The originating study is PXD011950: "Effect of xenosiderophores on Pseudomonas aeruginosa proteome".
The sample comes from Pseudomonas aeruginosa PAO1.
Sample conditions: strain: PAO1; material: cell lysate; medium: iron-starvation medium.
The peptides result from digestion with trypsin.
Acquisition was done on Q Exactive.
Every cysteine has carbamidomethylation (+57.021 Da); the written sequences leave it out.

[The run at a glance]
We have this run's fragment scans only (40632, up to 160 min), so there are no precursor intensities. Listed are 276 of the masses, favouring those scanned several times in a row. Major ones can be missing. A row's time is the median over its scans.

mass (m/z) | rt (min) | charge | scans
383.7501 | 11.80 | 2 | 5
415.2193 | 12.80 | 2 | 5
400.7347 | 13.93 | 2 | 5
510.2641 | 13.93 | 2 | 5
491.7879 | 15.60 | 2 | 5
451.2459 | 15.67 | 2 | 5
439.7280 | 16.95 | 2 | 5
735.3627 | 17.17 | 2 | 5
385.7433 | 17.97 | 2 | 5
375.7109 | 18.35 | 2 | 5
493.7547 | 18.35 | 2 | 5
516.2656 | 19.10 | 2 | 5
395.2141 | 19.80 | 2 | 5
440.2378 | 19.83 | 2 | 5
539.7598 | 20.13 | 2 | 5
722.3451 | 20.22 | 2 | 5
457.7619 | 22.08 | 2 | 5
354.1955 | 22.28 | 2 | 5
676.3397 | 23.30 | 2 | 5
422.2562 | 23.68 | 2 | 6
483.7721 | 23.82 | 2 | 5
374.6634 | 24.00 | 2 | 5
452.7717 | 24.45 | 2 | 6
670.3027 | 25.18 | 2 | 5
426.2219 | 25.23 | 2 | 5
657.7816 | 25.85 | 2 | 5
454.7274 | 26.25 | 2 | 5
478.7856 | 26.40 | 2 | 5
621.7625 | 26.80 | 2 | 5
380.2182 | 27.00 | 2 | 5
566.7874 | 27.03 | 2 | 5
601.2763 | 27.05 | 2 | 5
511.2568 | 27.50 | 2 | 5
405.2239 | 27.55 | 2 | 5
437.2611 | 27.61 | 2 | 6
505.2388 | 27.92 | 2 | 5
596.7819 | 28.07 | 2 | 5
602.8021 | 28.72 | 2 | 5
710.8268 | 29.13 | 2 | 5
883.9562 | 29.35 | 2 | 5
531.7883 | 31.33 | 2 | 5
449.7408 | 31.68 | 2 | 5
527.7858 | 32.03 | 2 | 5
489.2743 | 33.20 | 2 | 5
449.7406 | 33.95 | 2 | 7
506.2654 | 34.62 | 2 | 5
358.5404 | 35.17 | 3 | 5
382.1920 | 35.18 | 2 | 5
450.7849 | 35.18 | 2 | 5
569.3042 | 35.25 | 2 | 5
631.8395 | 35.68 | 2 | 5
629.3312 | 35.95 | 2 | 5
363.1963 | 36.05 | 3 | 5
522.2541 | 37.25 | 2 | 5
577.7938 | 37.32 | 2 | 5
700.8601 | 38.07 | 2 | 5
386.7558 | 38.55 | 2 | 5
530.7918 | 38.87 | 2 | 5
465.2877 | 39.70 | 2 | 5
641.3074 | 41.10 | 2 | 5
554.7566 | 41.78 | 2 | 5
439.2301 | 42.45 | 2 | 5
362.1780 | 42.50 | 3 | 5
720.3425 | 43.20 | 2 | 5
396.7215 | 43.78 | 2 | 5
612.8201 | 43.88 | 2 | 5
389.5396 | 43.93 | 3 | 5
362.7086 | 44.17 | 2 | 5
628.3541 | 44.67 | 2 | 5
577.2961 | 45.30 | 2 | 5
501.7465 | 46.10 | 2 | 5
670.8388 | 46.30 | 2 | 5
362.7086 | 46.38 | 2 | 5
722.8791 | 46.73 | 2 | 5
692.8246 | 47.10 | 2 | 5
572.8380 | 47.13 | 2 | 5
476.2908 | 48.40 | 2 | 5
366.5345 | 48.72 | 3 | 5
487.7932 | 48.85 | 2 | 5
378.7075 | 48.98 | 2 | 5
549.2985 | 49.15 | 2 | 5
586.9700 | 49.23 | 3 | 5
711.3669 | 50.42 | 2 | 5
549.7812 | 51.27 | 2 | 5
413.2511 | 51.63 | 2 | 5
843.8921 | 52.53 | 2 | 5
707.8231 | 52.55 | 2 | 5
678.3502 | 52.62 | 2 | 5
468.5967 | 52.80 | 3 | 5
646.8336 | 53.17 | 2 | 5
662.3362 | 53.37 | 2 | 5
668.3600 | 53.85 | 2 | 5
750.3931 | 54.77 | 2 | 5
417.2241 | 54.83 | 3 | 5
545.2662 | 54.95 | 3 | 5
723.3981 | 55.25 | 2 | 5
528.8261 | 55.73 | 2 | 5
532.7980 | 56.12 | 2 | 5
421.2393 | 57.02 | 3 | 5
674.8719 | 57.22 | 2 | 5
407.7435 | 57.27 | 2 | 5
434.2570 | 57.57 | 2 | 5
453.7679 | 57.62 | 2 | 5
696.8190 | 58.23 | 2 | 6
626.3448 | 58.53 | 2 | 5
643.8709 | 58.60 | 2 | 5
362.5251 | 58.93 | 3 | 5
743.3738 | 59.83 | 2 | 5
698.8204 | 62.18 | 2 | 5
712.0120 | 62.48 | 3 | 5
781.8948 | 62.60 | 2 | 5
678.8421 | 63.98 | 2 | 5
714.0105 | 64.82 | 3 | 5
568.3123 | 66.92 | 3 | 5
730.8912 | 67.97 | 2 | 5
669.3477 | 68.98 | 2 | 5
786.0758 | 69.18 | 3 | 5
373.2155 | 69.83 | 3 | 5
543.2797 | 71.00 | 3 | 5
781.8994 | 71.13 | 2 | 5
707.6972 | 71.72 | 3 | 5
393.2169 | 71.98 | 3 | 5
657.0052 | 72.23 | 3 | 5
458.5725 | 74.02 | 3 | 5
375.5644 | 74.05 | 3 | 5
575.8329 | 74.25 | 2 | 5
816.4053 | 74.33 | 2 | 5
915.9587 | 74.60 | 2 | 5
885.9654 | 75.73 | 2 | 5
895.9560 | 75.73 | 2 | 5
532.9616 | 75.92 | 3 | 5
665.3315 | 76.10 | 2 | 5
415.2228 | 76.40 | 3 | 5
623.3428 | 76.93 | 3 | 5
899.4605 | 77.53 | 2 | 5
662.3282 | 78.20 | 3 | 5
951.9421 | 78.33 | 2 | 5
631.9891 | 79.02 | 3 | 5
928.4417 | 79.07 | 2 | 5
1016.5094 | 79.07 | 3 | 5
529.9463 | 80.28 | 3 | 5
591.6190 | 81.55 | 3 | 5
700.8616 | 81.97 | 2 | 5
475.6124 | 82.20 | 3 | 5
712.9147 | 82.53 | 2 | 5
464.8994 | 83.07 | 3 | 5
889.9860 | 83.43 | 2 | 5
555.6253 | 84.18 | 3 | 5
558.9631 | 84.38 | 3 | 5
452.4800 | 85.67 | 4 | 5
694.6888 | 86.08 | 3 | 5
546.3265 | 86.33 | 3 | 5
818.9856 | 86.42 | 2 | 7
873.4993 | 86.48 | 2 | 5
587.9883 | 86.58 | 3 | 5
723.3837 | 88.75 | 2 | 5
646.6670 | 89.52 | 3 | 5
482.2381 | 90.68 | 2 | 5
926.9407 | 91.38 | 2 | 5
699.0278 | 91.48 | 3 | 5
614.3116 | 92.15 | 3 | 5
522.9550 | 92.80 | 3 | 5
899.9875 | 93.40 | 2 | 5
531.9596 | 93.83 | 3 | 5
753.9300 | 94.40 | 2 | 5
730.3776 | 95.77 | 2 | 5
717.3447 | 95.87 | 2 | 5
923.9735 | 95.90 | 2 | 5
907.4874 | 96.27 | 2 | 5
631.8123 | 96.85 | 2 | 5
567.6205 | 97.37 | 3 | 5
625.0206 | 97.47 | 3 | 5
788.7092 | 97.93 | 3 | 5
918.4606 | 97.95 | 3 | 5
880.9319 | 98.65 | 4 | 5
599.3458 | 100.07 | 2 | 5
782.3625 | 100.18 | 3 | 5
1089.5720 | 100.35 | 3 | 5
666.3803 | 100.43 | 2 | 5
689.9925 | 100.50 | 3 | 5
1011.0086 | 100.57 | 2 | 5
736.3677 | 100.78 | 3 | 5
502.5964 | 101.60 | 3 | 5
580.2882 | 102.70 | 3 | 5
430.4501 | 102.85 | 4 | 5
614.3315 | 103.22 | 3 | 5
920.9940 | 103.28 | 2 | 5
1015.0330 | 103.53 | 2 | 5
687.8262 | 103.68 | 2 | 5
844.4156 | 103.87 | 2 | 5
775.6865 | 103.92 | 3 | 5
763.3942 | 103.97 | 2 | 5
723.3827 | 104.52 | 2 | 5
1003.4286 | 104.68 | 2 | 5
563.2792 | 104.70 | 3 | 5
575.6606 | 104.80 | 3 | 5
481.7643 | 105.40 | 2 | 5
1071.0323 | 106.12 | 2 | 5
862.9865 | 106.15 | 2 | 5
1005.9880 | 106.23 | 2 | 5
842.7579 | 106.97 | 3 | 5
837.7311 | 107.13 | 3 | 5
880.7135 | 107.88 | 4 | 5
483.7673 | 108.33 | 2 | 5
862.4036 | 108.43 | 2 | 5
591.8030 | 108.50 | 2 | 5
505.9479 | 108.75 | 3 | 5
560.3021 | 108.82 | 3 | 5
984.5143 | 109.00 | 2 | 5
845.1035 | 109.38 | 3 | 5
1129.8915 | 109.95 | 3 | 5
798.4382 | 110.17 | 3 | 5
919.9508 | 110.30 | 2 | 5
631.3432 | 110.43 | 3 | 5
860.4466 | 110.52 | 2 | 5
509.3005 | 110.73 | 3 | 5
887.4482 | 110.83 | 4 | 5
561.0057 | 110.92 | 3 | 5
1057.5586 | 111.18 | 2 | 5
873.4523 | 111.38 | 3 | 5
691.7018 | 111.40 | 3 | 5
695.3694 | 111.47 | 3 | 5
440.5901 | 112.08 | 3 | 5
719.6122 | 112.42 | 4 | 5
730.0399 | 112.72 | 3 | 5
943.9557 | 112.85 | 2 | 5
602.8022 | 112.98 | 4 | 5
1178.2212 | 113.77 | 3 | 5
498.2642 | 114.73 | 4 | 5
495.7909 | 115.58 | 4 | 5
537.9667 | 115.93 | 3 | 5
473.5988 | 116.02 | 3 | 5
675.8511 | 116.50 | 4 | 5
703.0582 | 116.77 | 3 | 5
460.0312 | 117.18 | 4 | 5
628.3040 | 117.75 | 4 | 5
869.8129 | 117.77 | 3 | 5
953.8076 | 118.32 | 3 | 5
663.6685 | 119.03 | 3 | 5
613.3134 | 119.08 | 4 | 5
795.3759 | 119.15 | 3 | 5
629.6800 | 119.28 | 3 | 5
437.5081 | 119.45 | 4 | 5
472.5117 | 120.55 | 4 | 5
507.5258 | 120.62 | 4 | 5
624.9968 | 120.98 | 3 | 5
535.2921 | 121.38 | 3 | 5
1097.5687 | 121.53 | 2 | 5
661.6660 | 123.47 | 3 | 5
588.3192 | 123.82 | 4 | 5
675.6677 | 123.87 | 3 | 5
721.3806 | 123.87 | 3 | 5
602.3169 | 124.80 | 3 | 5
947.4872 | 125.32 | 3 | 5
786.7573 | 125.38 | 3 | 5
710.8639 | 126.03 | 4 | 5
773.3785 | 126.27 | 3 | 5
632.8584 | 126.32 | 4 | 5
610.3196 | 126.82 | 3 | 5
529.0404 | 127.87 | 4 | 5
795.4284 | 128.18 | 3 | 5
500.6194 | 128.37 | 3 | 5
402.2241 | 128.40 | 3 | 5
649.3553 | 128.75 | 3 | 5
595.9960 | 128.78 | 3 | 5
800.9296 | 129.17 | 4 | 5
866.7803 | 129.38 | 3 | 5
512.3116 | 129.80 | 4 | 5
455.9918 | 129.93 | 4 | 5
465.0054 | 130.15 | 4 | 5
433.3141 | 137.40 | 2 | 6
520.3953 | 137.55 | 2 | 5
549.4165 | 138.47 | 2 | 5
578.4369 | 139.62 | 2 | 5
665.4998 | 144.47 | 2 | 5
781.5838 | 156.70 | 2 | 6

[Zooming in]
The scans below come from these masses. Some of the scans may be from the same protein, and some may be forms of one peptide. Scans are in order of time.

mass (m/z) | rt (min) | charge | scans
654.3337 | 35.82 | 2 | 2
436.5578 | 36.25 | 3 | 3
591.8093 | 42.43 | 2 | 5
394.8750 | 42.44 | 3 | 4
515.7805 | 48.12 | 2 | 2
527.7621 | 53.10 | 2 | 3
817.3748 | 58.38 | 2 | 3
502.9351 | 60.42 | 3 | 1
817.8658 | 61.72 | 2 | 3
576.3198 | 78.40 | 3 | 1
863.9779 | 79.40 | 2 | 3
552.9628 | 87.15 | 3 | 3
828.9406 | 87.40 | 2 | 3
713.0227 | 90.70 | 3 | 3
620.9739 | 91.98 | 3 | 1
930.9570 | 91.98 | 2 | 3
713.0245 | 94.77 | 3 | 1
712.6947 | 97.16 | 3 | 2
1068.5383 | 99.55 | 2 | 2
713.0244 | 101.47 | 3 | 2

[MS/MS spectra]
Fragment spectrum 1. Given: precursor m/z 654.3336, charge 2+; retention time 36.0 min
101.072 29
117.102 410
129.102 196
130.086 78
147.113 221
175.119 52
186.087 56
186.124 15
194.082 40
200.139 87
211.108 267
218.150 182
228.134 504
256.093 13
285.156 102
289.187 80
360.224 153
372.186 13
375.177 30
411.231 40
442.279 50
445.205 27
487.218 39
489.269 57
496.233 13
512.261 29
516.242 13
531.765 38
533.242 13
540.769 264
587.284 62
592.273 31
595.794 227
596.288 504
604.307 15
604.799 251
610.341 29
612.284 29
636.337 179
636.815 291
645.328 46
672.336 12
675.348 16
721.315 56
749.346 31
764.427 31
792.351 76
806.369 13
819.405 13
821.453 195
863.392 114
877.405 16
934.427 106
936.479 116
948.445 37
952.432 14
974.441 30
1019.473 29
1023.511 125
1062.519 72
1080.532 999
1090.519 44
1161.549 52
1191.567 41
Candidates, best first:
1. VQGSDGKFEAAAK (99%)
Source protein: B-type flagellin (fliC, P72151)
Matched peaks:
- immonium Q, 101.07
- y(1)-18, 129.10
- y(1)-17, 130.09
- y(1), 147.11
- internal-QG, 186.09
- internal-GK, 186.12
- a(2), 200.14
- b(2)-17, 211.11
- y(2), 218.15
- b(2), 228.13
- b(3), 285.16
- y(3), 289.19
- y(4), 360.22
- b(4), 372.19
- y(8)(2+), 411.23
- b(5), 487.22
- y(5), 489.27
- y(10)(2+), 512.26
- y(11)-18(2+), 531.77
- y(11)(2+), 540.77
- y(12)-18(2+), 595.79
- y(12)-17(2+), 596.29
- y(12)(2+), 604.80
- y(6), 636.34
- parent-18(2+), 645.33
- b(7), 672.34
- y(7), 764.43
- b(8), 819.41
- y(8), 821.45
- y(9), 936.48
- b(9), 948.45
- b(10), 1019.47
- y(10), 1023.51
- y(11)-18, 1062.52
- y(11), 1080.53
- b(11), 1090.52
- b(12), 1161.55
- y(12)-17, 1191.57

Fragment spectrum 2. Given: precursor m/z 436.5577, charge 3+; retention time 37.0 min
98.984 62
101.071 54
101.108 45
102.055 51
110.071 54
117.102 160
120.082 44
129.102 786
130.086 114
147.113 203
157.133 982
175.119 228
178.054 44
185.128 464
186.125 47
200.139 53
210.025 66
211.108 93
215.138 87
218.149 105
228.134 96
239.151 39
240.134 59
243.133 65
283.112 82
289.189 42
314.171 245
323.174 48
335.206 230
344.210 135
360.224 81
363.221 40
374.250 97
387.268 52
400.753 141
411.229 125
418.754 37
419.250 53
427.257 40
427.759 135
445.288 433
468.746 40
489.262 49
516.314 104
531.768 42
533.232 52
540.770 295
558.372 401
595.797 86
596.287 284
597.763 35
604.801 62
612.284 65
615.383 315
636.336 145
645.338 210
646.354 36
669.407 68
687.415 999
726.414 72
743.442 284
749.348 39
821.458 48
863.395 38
The same neutral mass as scan 1, in a different charge state. Shared peaks include that scan's y(3), y(4), y(5), y(6), y(8), y(8)(2+), y(11)(2+) and y(12)(2+).
Candidates, best first:
1. VQGSDGKFEAAAK (99%)
Source protein: B-type flagellin (fliC, P72151)
Matched peaks:
- immonium Q, 101.07
- immonium K, 101.11
- immonium E, 102.06
- immonium F, 120.08
- y(1)-18, 129.10
- y(1)-17, 130.09
- y(1), 147.11
- a(2), 200.14
- b(2)-17, 211.11
- y(2), 218.15
- b(2), 228.13
- y(3), 289.19
- y(4), 360.22
- y(8)(2+), 411.23
- y(9)(2+), 468.75
- y(5), 489.26
- y(11)-18(2+), 531.77
- y(11)(2+), 540.77
- y(12)-18(2+), 595.80
- y(12)-17(2+), 596.29
- y(12)(2+), 604.80
- y(6), 636.34
- y(8), 821.46
Probable second peptide in the scan: KQVEVLR (2+, m/z 436.27): y(1) 175.12, y(3) 387.27, y(4) 516.31, y(5) 615.38, y(6) 743.44

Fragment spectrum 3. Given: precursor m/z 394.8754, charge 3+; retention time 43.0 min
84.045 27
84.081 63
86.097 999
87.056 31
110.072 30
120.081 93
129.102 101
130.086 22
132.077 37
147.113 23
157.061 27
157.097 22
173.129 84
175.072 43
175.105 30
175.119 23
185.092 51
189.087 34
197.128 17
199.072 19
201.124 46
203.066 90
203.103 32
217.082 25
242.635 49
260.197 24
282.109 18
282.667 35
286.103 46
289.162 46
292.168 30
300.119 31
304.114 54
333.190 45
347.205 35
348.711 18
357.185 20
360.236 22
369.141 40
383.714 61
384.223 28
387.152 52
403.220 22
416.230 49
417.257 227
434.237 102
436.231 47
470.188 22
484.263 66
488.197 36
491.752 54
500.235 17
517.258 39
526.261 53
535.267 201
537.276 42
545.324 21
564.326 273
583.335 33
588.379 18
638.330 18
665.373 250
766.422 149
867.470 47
Candidates, best first:
1. ISDTTTFGGRK (99%)
Source protein: B-type flagellin (fliC, P72151)
Matched peaks:
- immonium K-17, 84.08
- immonium L/I, 86.10
- immonium F, 120.08
- y(1)-18, 129.10
- y(1)-17, 130.09
- y(1), 147.11
- a(2), 173.13
- internal-SD-28, 175.07
- internal-TT-18, 185.09
- internal-DT-28, 189.09
- internal-DT-18, 199.07
- b(2), 201.12
- internal-SD, 203.07
- internal-TT, 203.10
- internal-DT, 217.08
- y(5)(2+), 282.67
- internal-SDT-18, 286.10
- internal-SDT, 304.11
- y(6)(2+), 333.19
- y(3), 360.24
- y(7)(2+), 383.71
- y(4), 417.26
- y(8)(2+), 434.24
- y(9)(2+), 491.75
- b(5)-18, 500.24
- y(10)-18(2+), 526.26
- y(10)(2+), 535.27
- y(5), 564.33
- y(6), 665.37
- y(7), 766.42
- y(8), 867.47

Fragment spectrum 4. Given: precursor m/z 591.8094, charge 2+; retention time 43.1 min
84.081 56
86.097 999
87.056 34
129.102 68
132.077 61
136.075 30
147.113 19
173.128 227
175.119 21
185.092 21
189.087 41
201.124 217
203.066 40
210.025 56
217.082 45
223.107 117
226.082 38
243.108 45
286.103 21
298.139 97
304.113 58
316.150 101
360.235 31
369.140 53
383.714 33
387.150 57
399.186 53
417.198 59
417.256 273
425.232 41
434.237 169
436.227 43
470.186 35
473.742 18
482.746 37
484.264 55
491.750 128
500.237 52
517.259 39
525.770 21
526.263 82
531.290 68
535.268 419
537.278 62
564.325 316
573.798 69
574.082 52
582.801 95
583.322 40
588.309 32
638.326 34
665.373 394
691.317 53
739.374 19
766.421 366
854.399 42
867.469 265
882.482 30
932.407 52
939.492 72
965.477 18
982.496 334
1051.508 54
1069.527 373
Same neutral mass as scan 3, at another charge and at about the same time. Recurring here: scan 3's y(5), y(6), y(7), y(7)(2+), y(8), y(8)(2+), y(9)(2+) and y(10)(2+).
Candidates, best first:
1. ISDTTTFGGRK (99%)
Source protein: B-type flagellin (fliC, P72151)
Matched peaks:
- immonium K-17, 84.08
- immonium L/I, 86.10
- y(1)-18, 129.10
- y(1), 147.11
- a(2), 173.13
- internal-DT-28, 189.09
- b(2), 201.12
- internal-SD, 203.07
- internal-DT, 217.08
- internal-SDT-18, 286.10
- b(3)-18, 298.14
- internal-SDT, 304.11
- b(3), 316.15
- y(3), 360.24
- y(7)(2+), 383.71
- b(4)-18, 399.19
- b(4), 417.20
- y(4), 417.26
- y(8)-18(2+), 425.23
- y(8)(2+), 434.24
- y(9)-18(2+), 482.75
- y(9)(2+), 491.75
- b(5)-18, 500.24
- y(10)-18(2+), 526.26
- y(10)(2+), 535.27
- y(5), 564.33
- parent-18(2+), 582.80
- y(6), 665.37
- y(7), 766.42
- y(8), 867.47
- y(9)-17, 965.48
- y(9), 982.50
- y(10)-18, 1051.51
- y(10), 1069.53

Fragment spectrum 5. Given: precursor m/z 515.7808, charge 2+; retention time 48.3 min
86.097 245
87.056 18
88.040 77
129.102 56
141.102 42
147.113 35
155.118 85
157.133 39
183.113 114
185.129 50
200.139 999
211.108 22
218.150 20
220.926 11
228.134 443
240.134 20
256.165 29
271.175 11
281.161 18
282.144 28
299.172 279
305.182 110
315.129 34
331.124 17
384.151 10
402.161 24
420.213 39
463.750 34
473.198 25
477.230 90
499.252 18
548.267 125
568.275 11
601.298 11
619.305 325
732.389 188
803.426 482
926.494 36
Candidates, best first:
1. NIAIAAGDSAK (99%)
Source protein: B-type flagellin (fliC, P72151)
Matched peaks:
- immonium L/I, 86.10
- a(1), 87.06
- immonium D, 88.04
- y(1)-18, 129.10
- y(1), 147.11
- internal-IA-28, 157.13
- internal-IA, 185.13
- a(2), 200.14
- b(2)-17, 211.11
- y(2), 218.15
- b(2), 228.13
- internal-AIA, 256.17
- a(3), 271.18
- b(3)-18, 281.16
- b(3)-17, 282.14
- b(3), 299.17
- y(3), 305.18
- internal-AAGD, 315.13
- internal-AGDS, 331.12
- y(4), 420.21
- y(5), 477.23
- y(6), 548.27
- y(7)-18, 601.30
- y(7), 619.31
- y(8), 732.39
- y(9), 803.43

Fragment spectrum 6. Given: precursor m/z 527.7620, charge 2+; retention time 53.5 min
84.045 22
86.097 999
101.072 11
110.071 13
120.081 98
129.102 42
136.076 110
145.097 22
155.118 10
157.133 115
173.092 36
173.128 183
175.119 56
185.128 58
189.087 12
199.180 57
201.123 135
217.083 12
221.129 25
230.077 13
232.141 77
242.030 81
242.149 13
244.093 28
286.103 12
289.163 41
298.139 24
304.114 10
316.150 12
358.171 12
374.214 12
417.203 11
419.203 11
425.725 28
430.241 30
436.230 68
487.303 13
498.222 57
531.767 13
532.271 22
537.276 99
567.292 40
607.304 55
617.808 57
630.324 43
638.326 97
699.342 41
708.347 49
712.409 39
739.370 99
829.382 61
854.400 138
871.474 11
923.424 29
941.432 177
Relative to scan 4, the neutral mass is about 128.09 Da lighter. The peaks in common include scan 4's b(2) and b(3). Moved by the same mass: that scan's y(3) to 232.14 (y(2) here), y(4) to 289.16 (y(3) here), y(5) to 436.23 (y(4) here), y(6) to 537.28 (y(5) here), y(7) to 638.33 (y(6) here).
Candidates, best first:
1. ISDTTTFGGR (99%)
Source protein: B-type flagellin (fliC, P72151)
Matched peaks:
- immonium L/I, 86.10
- immonium F, 120.08
- a(2), 173.13
- y(1), 175.12
- internal-DT-28, 189.09
- b(2), 201.12
- internal-DT, 217.08
- y(2), 232.14
- internal-SDT-18, 286.10
- y(3), 289.16
- b(3)-18, 298.14
- internal-SDT, 304.11
- b(3), 316.15
- y(4)-17, 419.20
- y(4), 436.23
- y(5), 537.28
- y(6), 638.33
- y(7), 739.37
- y(8), 854.40
- y(9)-18, 923.42
- y(9), 941.43

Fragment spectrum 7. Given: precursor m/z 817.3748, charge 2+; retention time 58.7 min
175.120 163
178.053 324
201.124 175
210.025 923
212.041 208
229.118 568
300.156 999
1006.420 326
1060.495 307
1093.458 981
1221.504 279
Candidates, best first:
1. DLALQSANGSNSDADR (90%)
Source protein: B-type flagellin (fliC, P72151)
Matched peaks:
- y(1), 175.12
- a(2), 201.12
- b(2), 229.12
- b(3), 300.16
- y(10), 1006.42
- y(11), 1093.46
- y(12), 1221.50

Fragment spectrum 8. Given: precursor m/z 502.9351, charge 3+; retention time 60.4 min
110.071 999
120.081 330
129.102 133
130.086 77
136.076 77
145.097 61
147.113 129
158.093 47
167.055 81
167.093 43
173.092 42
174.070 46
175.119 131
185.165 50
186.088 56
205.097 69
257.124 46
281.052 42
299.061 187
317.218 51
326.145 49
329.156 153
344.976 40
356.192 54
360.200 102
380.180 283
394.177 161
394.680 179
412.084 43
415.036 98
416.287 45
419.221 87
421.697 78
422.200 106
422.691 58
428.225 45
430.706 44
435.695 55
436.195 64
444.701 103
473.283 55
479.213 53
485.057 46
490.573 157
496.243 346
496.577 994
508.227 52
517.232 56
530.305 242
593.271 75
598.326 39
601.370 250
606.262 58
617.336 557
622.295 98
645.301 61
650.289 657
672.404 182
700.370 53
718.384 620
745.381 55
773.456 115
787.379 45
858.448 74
Candidates, best first:
1. FGAQTGTATAGQVAVK (90%)
Source protein: B-type flagellin (fliC, P72151)
Matched peaks:
- immonium F, 120.08
- y(1)-18, 129.10
- y(1)-17, 130.09
- y(1), 147.11
- b(2), 205.10
- y(3), 317.22
- y(4), 416.29
- y(6), 601.37
- b(7)-18, 645.30
- y(7), 672.40
- y(8), 773.46
Probable second peptide in the scan: RGDYTGHTSGLGQR (3+, m/z 502.25): y(1) 175.12, b(3) 329.16, y(3) 360.20, y(4) 473.28, y(5) 530.31, b(5) 593.27, y(6) 617.34, b(6) 650.29, y(7) 718.38

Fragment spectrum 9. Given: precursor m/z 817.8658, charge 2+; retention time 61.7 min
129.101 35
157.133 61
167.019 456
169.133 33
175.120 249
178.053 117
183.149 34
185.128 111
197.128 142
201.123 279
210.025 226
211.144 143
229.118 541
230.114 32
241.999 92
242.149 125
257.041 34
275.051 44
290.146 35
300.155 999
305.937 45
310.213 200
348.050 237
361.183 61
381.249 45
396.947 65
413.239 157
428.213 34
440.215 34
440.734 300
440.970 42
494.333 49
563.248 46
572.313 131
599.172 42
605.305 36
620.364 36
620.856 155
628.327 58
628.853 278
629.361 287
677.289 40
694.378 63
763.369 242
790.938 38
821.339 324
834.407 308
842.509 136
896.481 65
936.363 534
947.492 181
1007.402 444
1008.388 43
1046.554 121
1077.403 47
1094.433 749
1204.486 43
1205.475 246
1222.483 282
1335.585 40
Compared with scan 7, the neutral mass is about 0.98 Da heavier. The peaks in common include that scan's b(2), b(3) and y(1). Shifted by that mass: scan 7's y(10) to 1007.40, y(11) to 1094.43, y(12) to 1222.48.
Candidates, best first:
1. DLALQSAN(deam)GSNSDADR (99%)
Source protein: B-type flagellin (fliC, P72151)
Matched peaks:
- internal-LA-28, 157.13
- y(1), 175.12
- internal-LA, 185.13
- a(2), 201.12
- b(2), 229.12
- internal-LQ, 242.15
- y(2), 290.15
- b(3), 300.16
- y(3), 361.18
- b(4), 413.24
- y(5), 563.25
- b(6), 628.33
- y(6), 677.29
- y(8), 821.34
- y(9), 936.36
- y(10), 1007.40
- y(11)-17, 1077.40
- y(11), 1094.43
- y(12)-18, 1204.49
- y(12)-17, 1205.48
- y(12), 1222.48
- y(13), 1335.59

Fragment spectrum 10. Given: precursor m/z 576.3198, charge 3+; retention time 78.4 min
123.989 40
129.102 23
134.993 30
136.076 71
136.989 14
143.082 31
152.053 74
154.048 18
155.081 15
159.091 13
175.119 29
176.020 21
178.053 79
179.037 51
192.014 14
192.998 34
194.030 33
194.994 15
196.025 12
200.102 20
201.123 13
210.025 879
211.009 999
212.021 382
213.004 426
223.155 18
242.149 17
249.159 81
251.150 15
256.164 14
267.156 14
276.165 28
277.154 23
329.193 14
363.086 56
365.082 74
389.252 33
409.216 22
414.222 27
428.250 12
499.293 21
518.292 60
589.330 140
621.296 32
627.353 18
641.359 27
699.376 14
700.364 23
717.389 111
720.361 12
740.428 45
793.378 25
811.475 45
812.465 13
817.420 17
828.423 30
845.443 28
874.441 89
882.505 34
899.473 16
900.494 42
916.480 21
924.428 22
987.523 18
Candidates, best first:
1. AALQKEVAAQQAELTR (99%)
Source protein: B-type flagellin (fliC, P72151)
Matched peaks:
- b(2), 143.08
- y(1), 175.12
- b(3), 256.16
- y(2), 276.17
- y(3), 389.25
- y(7)-18(2+), 414.22
- y(4), 518.29
- y(5), 589.33
- b(6), 641.36
- y(6)-18, 699.38
- y(6)-17, 700.36
- y(6), 717.39
- b(7), 740.43
- b(8), 811.48
- y(7)-17, 828.42
- y(7), 845.44
- b(9), 882.51
- y(8), 916.48
- y(9), 987.52

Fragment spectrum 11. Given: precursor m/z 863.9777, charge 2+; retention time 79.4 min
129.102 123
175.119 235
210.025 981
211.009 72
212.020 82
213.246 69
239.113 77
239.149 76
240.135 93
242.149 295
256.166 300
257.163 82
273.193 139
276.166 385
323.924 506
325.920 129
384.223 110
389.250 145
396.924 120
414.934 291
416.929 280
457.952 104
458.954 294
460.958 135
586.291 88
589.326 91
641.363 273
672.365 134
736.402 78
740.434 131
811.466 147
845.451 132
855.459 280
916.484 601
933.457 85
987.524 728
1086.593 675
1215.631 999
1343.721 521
Same neutral mass as scan 10, in a different charge state. Recurring here: scan 10's b(8), y(1), y(2), y(3), y(5), y(7), y(8) and y(9).
Candidates, best first:
1. AALQKEVAAQQAELTR (99%)
Source protein: B-type flagellin (fliC, P72151)
Matched peaks:
- y(1), 175.12
- internal-LQ, 242.15
- b(3), 256.17
- internal-QK, 257.16
- y(2), 276.17
- b(4), 384.22
- y(3), 389.25
- y(5), 589.33
- b(6), 641.36
- y(12)(2+), 672.37
- y(13)(2+), 736.40
- b(7), 740.43
- b(8), 811.47
- y(7), 845.45
- parent-17(2+), 855.46
- y(8), 916.48
- y(9), 987.52
- y(10), 1086.59
- y(11), 1215.63
- y(12), 1343.72

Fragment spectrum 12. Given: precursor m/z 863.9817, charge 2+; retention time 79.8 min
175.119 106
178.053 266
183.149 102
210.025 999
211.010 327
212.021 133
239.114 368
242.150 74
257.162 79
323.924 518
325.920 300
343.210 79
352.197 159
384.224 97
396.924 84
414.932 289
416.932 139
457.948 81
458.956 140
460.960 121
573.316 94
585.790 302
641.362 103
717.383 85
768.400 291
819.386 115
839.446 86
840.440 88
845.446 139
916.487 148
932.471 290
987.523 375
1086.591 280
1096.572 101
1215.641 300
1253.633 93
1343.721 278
Same precursor as scan 11 and at about the same time. Recurring here: scan 11's b(6), y(1), y(7), y(8), y(9), y(10), y(11) and y(12).
Candidates, best first:
1. AALQKEVAAQQAELTR (90%)
Source protein: B-type flagellin (fliC, P72151)
Matched peaks:
- y(1), 175.12
- internal-VAA, 242.15
- b(4), 384.22
- b(6), 641.36
- y(6), 717.38
- b(15)-17(2+), 768.40
- y(7), 845.45
- y(8), 916.49
- y(9), 987.52
- y(10), 1086.59
- y(11), 1215.64
- y(12), 1343.72

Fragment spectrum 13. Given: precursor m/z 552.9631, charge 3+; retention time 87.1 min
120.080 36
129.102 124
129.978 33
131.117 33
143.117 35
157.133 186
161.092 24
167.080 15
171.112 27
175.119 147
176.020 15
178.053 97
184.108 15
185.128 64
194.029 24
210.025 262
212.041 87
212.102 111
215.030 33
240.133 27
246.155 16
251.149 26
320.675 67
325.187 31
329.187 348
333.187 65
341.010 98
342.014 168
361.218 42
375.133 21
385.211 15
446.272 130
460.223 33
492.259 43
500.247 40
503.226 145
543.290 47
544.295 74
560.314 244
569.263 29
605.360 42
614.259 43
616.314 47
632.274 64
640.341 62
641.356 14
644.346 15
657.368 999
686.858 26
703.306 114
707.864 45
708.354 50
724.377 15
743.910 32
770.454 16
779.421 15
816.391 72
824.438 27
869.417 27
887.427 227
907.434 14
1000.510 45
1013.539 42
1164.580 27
Candidates, best first:
1. AIAEKMDGAIPNLSAR (99%)
Source protein: B-type flagellin (fliC, P72151)
Matched peaks:
- a(2), 157.13
- y(1), 175.12
- internal-PN-28, 184.11
- b(2), 185.13
- internal-PN, 212.10
- y(2), 246.16
- y(6)-17(2+), 320.68
- internal-IPN, 325.19
- y(6)(2+), 329.19
- y(3), 333.19
- internal-MDGA, 375.13
- b(4), 385.21
- y(4), 446.27
- internal-AEKM, 460.22
- y(5)-17, 543.29
- y(5), 560.31
- y(6)-17, 640.34
- b(6), 644.35
- y(6), 657.37
- y(7), 770.45
- b(8), 816.39
- b(9)-18, 869.42
- b(9), 887.43
- b(10), 1000.51
- y(10), 1013.54

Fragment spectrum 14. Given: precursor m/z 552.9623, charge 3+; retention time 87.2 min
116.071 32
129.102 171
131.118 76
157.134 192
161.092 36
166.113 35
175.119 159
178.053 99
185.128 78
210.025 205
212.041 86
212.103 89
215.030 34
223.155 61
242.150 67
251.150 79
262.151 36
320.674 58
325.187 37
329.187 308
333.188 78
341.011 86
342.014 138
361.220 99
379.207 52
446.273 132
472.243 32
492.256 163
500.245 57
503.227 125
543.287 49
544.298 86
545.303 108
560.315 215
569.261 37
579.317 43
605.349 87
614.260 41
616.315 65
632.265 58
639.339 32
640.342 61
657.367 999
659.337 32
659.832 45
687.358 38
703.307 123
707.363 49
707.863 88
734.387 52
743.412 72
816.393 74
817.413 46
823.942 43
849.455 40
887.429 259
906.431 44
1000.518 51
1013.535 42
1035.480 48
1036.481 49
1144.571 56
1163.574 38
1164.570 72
The same precursor as scan 13 and at about the same time. Shared peaks include scan 13's b(10), y(1), y(3), y(4), y(5), y(6), y(6)(2+) and y(10).
Candidates, best first:
1. AIAEKMDGAIPNLSAR (99%)
Source protein: B-type flagellin (fliC, P72151)
Matched peaks:
- a(2), 157.13
- y(1), 175.12
- b(2), 185.13
- internal-PN, 212.10
- internal-GAI, 242.15
- y(6)-17(2+), 320.67
- internal-IPN, 325.19
- y(6)(2+), 329.19
- y(3), 333.19
- y(4), 446.27
- y(5)-17, 543.29
- y(5), 560.32
- y(6)-17, 640.34
- y(6), 657.37
- b(8), 816.39
- b(9), 887.43
- b(10), 1000.52
- y(10), 1013.54
- y(11), 1144.57

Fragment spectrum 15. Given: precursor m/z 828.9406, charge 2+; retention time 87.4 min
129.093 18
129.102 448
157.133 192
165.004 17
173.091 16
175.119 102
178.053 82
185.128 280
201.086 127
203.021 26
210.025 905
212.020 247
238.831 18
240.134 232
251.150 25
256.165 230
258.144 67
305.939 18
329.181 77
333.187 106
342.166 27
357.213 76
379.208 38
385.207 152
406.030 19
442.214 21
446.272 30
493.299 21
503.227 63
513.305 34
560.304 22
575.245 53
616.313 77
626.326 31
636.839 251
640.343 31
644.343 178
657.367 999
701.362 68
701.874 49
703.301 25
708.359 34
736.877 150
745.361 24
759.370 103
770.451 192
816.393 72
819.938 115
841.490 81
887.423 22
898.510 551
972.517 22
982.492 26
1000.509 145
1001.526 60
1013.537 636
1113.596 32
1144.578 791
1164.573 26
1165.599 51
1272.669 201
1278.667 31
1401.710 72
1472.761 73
Same neutral mass as scan 13, in a different charge state and at about the same time. Shared peaks include scan 13's b(9), b(10), y(1), y(3), y(4), y(6), y(7) and y(10).
Candidates, best first:
1. AIAEKMDGAIPNLSAR (99%)
Source protein: B-type flagellin (fliC, P72151)
Matched peaks:
- a(2), 157.13
- internal-AE-28, 173.09
- y(1), 175.12
- b(2), 185.13
- internal-AE, 201.09
- internal-EK-18, 240.13
- b(3), 256.17
- internal-EK, 258.14
- internal-AEK, 329.18
- y(3), 333.19
- a(4), 357.21
- b(4), 385.21
- y(4), 446.27
- b(5), 513.31
- b(6)-18, 626.33
- y(12)(2+), 636.84
- y(6)-17, 640.34
- b(6), 644.34
- y(6), 657.37
- y(13)(2+), 701.36
- y(14)(2+), 736.88
- b(7), 759.37
- y(7), 770.45
- b(8), 816.39
- parent-18(2+), 819.94
- y(8), 841.49
- b(9), 887.42
- y(9), 898.51
- a(10), 972.52
- b(10)-18, 982.49
- b(10), 1000.51
- y(10), 1013.54
- y(11), 1144.58
- y(12), 1272.67
- y(13), 1401.71
- y(14), 1472.76

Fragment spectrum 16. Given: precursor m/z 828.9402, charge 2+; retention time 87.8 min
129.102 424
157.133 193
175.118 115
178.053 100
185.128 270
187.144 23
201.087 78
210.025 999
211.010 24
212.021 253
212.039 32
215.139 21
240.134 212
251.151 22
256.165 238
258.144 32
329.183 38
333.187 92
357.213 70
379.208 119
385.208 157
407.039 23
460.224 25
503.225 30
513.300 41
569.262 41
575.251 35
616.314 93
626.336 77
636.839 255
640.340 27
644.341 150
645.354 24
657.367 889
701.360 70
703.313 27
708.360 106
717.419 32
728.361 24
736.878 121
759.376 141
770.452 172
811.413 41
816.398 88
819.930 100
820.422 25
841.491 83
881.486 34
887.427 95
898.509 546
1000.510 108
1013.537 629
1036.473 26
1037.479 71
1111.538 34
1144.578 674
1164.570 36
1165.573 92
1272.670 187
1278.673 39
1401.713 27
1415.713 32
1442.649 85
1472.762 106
Same neutral mass as scan 14, at another charge. Shared peaks include that scan's b(8), b(9), b(10), y(1), y(3), y(6), y(10) and y(11).
Candidates, best first:
1. AIAEKMDGAIPNLSAR (99%)
Source protein: B-type flagellin (fliC, P72151)
Matched peaks:
- a(2), 157.13
- y(1), 175.12
- b(2), 185.13
- internal-AE, 201.09
- internal-EK-18, 240.13
- b(3), 256.17
- internal-EK, 258.14
- internal-AEK, 329.18
- y(3), 333.19
- a(4), 357.21
- b(4), 385.21
- internal-AEKM, 460.22
- b(5), 513.30
- b(6)-18, 626.34
- y(12)(2+), 636.84
- y(6)-17, 640.34
- b(6), 644.34
- y(6), 657.37
- y(13)(2+), 701.36
- y(14)-17(2+), 728.36
- y(14)(2+), 736.88
- b(7), 759.38
- y(7), 770.45
- b(8), 816.40
- parent-18(2+), 819.93
- parent-17(2+), 820.42
- y(8), 841.49
- y(9)-17, 881.49
- b(9), 887.43
- y(9), 898.51
- b(10), 1000.51
- y(10), 1013.54
- y(11), 1144.58
- y(12), 1272.67
- y(13), 1401.71
- y(14), 1472.76

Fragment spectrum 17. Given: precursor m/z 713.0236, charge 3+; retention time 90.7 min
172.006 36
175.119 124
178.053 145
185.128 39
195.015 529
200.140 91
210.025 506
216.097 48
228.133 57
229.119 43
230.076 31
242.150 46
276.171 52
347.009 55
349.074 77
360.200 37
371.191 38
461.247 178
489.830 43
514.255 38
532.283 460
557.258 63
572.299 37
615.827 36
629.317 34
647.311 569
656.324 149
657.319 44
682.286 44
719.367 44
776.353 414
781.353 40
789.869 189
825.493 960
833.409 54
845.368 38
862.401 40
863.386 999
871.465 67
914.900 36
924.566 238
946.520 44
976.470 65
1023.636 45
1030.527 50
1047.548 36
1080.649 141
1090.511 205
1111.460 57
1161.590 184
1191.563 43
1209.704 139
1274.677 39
Candidates, best first:
1. FKNTIDNLTNISEN(deam)ATNAR (99%)
Source protein: B-type flagellin (fliC, P72151)
Matched peaks:
- y(1), 175.12
- internal-NL-28, 200.14
- internal-NT, 216.10
- internal-NL, 228.13
- internal-ID, 229.12
- internal-DN, 230.08
- b(2), 276.17
- y(3), 360.20
- y(4), 461.25
- y(5), 532.28
- b(10)-18(2+), 572.30
- y(6), 647.31
- b(6), 719.37
- y(7), 776.35
- b(7), 833.41
- y(8)-18, 845.37
- y(8), 863.39
- y(9), 976.47
- b(9)-17, 1030.53
- b(9), 1047.55
- y(10), 1090.51
- b(10), 1161.59
- y(11), 1191.56
- b(11), 1274.68

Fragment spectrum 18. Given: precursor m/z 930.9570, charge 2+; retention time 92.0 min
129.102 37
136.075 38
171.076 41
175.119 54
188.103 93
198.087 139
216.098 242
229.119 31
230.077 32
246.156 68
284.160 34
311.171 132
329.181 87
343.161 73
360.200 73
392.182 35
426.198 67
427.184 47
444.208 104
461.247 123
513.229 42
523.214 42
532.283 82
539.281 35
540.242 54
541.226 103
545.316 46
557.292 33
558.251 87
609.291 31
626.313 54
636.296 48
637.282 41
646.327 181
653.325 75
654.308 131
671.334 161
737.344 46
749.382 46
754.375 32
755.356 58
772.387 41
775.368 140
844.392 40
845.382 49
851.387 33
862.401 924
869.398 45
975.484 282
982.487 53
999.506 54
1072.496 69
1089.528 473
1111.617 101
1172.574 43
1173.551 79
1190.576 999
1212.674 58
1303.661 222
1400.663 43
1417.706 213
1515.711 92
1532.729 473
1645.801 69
Against scan 17, this peptide measures about 276.15 Da lighter. Shared peaks include scan 17's y(1), y(3), y(4) and y(5).
Candidates, best first:
1. NTIDNLTNISENATNAR (99%)
Source protein: B-type flagellin (fliC, P72151)
Matched peaks:
- y(1), 175.12
- a(2), 188.10
- b(2)-18, 198.09
- b(2), 216.10
- internal-ID, 229.12
- internal-DN, 230.08
- y(2), 246.16
- b(3)-18, 311.17
- b(3), 329.18
- internal-IDN, 343.16
- y(3), 360.20
- b(4)-18, 426.20
- b(4)-17, 427.18
- b(4), 444.21
- y(4), 461.25
- y(5), 532.28
- b(5)-18, 540.24
- b(5)-17, 541.23
- b(5), 558.25
- y(6), 646.33
- b(6)-18, 653.33
- b(6)-17, 654.31
- b(6), 671.33
- b(7)-18, 754.38
- b(7)-17, 755.36
- b(7), 772.39
- y(7), 775.37
- y(8)-18, 844.39
- y(8)-17, 845.38
- y(8), 862.40
- b(8)-17, 869.40
- y(9), 975.48
- b(9)-17, 982.49
- b(9), 999.51
- y(10)-17, 1072.50
- y(10), 1089.53
- y(11)-18, 1172.57
- y(11)-17, 1173.55
- y(11), 1190.58
- y(12), 1303.66
- b(13), 1400.66
- y(13), 1417.71
- y(14)-17, 1515.71
- y(14), 1532.73
- y(15), 1645.80

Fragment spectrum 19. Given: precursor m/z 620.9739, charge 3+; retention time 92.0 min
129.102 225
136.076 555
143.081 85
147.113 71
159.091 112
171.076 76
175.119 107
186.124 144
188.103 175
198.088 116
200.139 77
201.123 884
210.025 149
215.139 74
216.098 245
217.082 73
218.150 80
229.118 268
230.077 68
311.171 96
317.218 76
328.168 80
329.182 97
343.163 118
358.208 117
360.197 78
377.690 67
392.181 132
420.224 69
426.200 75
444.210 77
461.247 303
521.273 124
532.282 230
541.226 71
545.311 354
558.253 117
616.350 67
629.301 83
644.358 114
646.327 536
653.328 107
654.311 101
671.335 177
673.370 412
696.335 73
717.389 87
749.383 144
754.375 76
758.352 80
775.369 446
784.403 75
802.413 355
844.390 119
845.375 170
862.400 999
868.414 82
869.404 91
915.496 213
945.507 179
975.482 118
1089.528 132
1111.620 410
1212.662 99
The same neutral mass as scan 18, at another charge and at about the same time. Shared peaks include that scan's y(3), y(4), y(5), y(6), y(7), y(8), y(9) and y(10).
Candidates, best first:
1. NTIDNLTNISENATNAR (99%)
Source protein: B-type flagellin (fliC, P72151)
Matched peaks:
- y(1), 175.12
- a(2), 188.10
- b(2)-18, 198.09
- internal-IS, 201.12
- internal-TI, 215.14
- b(2), 216.10
- internal-SE, 217.08
- internal-ID, 229.12
- internal-DN, 230.08
- b(3)-18, 311.17
- b(3), 329.18
- internal-IDN, 343.16
- y(3), 360.20
- b(4)-18, 426.20
- b(4), 444.21
- y(4), 461.25
- y(5), 532.28
- b(5)-17, 541.23
- b(5), 558.25
- y(6)-17, 629.30
- y(6), 646.33
- b(6)-18, 653.33
- b(6)-17, 654.31
- b(6), 671.34
- b(7)-18, 754.38
- y(7), 775.37
- y(8)-18, 844.39
- y(8)-17, 845.38
- y(8), 862.40
- b(8)-18, 868.41
- b(8)-17, 869.40
- y(9), 975.48
- y(10), 1089.53

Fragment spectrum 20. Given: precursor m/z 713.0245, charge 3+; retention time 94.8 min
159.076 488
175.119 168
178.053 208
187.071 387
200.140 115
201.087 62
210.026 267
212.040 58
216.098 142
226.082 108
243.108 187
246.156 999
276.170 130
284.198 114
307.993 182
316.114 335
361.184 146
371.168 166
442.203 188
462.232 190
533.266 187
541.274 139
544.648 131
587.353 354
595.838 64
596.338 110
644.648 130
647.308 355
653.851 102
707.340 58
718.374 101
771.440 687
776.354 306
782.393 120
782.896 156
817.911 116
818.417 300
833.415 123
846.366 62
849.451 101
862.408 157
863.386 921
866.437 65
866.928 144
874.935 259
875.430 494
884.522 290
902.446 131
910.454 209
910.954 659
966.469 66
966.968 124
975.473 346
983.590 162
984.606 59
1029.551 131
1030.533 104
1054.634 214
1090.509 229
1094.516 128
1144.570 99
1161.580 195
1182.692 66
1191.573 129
Same precursor as scan 17, but 4 min later. A modification may sit on another residue here, which would move the fragments between the two sites. Shared peaks include that scan's b(7), b(10), y(1), y(6), y(7), y(8), y(10) and y(11).
Candidates, best first:
1. FKNTIDNLTNISENATN(deam)AR (99%)
Source protein: B-type flagellin (fliC, P72151)
Matched peaks:
- y(1), 175.12
- y(2), 246.16
- b(2), 276.17
- y(3), 361.18
- y(4), 462.23
- y(5), 533.27
- y(6), 647.31
- parent-17(3+), 707.34
- y(7), 776.35
- b(7), 833.42
- y(8)-17, 846.37
- y(8), 863.39
- b(9)-18, 1029.55
- b(9)-17, 1030.53
- y(10), 1090.51
- b(10)-17, 1144.57
- b(10), 1161.58
- y(11), 1191.57

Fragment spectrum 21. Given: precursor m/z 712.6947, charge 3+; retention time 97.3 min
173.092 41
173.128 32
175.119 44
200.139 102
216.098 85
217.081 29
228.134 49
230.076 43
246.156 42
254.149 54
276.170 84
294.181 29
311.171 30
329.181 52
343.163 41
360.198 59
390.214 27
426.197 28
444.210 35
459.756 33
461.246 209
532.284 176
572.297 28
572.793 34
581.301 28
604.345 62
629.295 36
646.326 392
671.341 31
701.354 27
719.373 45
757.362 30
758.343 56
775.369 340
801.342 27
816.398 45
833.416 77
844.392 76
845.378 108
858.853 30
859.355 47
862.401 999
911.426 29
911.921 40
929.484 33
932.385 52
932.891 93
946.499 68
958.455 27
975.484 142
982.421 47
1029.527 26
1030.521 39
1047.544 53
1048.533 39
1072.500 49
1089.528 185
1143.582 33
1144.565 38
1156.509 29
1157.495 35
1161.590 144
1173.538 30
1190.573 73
Relative to scan 17, the neutral mass is about 0.99 Da lighter. Shared peaks include scan 17's b(6), b(7), b(9), b(10), y(1), y(3), y(4) and y(5). Moved by the same mass: scan 17's y(6) to 646.33, y(7) to 775.37, y(8) to 862.40, y(9) to 975.48, y(10) to 1089.53.
Candidates, best first:
1. FKNTIDNLTNISENATNAR (99%)
Source protein: B-type flagellin (fliC, P72151)
Matched peaks:
- internal-AT, 173.09
- y(1), 175.12
- internal-NL-28, 200.14
- internal-NT, 216.10
- internal-SE, 217.08
- internal-NL, 228.13
- internal-DN, 230.08
- y(2), 246.16
- b(2), 276.17
- internal-NTI-18, 311.17
- internal-NTI, 329.18
- internal-IDN, 343.16
- y(3), 360.20
- b(3), 390.21
- internal-NTID, 444.21
- y(4), 461.25
- y(5), 532.28
- b(10)-18(2+), 572.30
- b(10)(2+), 581.30
- b(5), 604.35
- y(6)-17, 629.30
- y(6), 646.33
- b(6), 719.37
- y(7)-18, 757.36
- y(7)-17, 758.34
- y(7), 775.37
- b(7), 833.42
- y(8)-18, 844.39
- y(8)-17, 845.38
- y(8), 862.40
- b(8), 946.50
- y(9)-17, 958.46
- y(9), 975.48
- b(9)-18, 1029.53
- b(9)-17, 1030.52
- b(9), 1047.54
- y(10)-17, 1072.50
- y(10), 1089.53
- b(10)-18, 1143.58
- b(10)-17, 1144.57
- b(10), 1161.59
- y(11)-17, 1173.54
- y(11), 1190.57

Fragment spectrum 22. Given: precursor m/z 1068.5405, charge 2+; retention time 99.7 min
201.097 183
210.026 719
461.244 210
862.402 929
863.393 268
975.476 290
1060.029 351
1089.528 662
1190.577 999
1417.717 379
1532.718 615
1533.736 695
The same neutral mass as scan 21, in a different charge state, but 2 min later. Shared peaks include that scan's y(4), y(8), y(9), y(10) and y(11).
Candidates, best first:
1. FKNTIDNLTNISENATNAR (90%)
Source protein: B-type flagellin (fliC, P72151)
Matched peaks:
- y(4), 461.24
- y(8), 862.40
- y(9), 975.48
- parent-17(2+), 1060.03
- y(10), 1089.53
- y(11), 1190.58
- y(13), 1417.72
- y(14), 1532.72

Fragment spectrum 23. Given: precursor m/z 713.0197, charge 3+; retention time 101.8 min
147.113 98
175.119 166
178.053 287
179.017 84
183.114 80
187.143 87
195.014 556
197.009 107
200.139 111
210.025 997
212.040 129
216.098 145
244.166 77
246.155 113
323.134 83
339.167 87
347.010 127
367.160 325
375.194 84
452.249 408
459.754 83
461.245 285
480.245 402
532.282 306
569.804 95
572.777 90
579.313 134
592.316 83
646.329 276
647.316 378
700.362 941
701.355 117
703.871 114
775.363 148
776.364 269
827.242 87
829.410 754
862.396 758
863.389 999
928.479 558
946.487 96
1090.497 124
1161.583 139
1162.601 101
Same precursor as scan 17, but 11 min later. Recurring here: that scan's b(10), y(1), y(4), y(5), y(6), y(7), y(8) and y(10).
Candidates, best first:
1. FKNTIDNLTNISEN(deam)ATNAR (60%)
2. FKNTIDNLTN(deam)ISENATNAR (20%)
3. another sequence or form (20%)
Source protein: B-type flagellin (fliC, P72151), if the peptide is right
Matched peaks (best match):
- y(1), 175.12
- y(2), 246.16
- y(4), 461.25
- y(5), 532.28
- b(10)-17(2+), 572.78
- y(6), 647.32
- b(6)-18, 701.36
- y(7), 776.36
- y(8), 863.39
- b(8)-18, 928.48
- b(8), 946.49
- y(10), 1090.50
- b(10), 1161.58

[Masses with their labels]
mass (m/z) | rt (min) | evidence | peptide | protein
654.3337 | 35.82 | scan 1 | VQGSDGKFEAAAK | fliC
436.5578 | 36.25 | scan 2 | VQGSDGKFEAAAK | fliC
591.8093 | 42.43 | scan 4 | ISDTTTFGGRK | fliC
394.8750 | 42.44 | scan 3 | ISDTTTFGGRK | fliC
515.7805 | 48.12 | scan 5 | NIAIAAGDSAK | fliC
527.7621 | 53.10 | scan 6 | ISDTTTFGGR | fliC
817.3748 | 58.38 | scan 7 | DLALQSANGSNSDADR | fliC
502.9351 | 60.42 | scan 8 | FGAQTGTATAGQVAVK | fliC
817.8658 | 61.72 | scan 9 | DLALQSAN(deam)GSNSDADR | fliC
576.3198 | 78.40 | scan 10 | AALQKEVAAQQAELTR | fliC
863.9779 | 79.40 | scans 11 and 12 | AALQKEVAAQQAELTR | fliC
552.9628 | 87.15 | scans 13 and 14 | AIAEKMDGAIPNLSAR | fliC
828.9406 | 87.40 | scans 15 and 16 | AIAEKMDGAIPNLSAR | fliC
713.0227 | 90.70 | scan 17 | FKNTIDNLTNISEN(deam)ATNAR | fliC
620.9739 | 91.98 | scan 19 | NTIDNLTNISENATNAR | fliC
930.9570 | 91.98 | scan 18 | NTIDNLTNISENATNAR | fliC
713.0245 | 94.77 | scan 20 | FKNTIDNLTNISENATN(deam)AR | fliC
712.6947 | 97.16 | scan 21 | FKNTIDNLTNISENATNAR | fliC
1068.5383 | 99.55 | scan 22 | FKNTIDNLTNISENATNAR | fliC
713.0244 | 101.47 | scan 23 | FKNTIDNLTNISEN(deam)ATNAR (uncertain) | fliC, if the peptide is right

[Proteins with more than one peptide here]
- Scans 1, 2, 3, 4, 5, 6, 7, 8, 9, 10, 11, 12, 13, 14, 15, 16, 17, 18, 19, 20, 21 and 22: 10 peptides of B-type flagellin (fliC, P72151). These scans cover residues 94-136, 209-235, 309-337 and 426-444 of its 488 residues. Scan 23 may belong here too.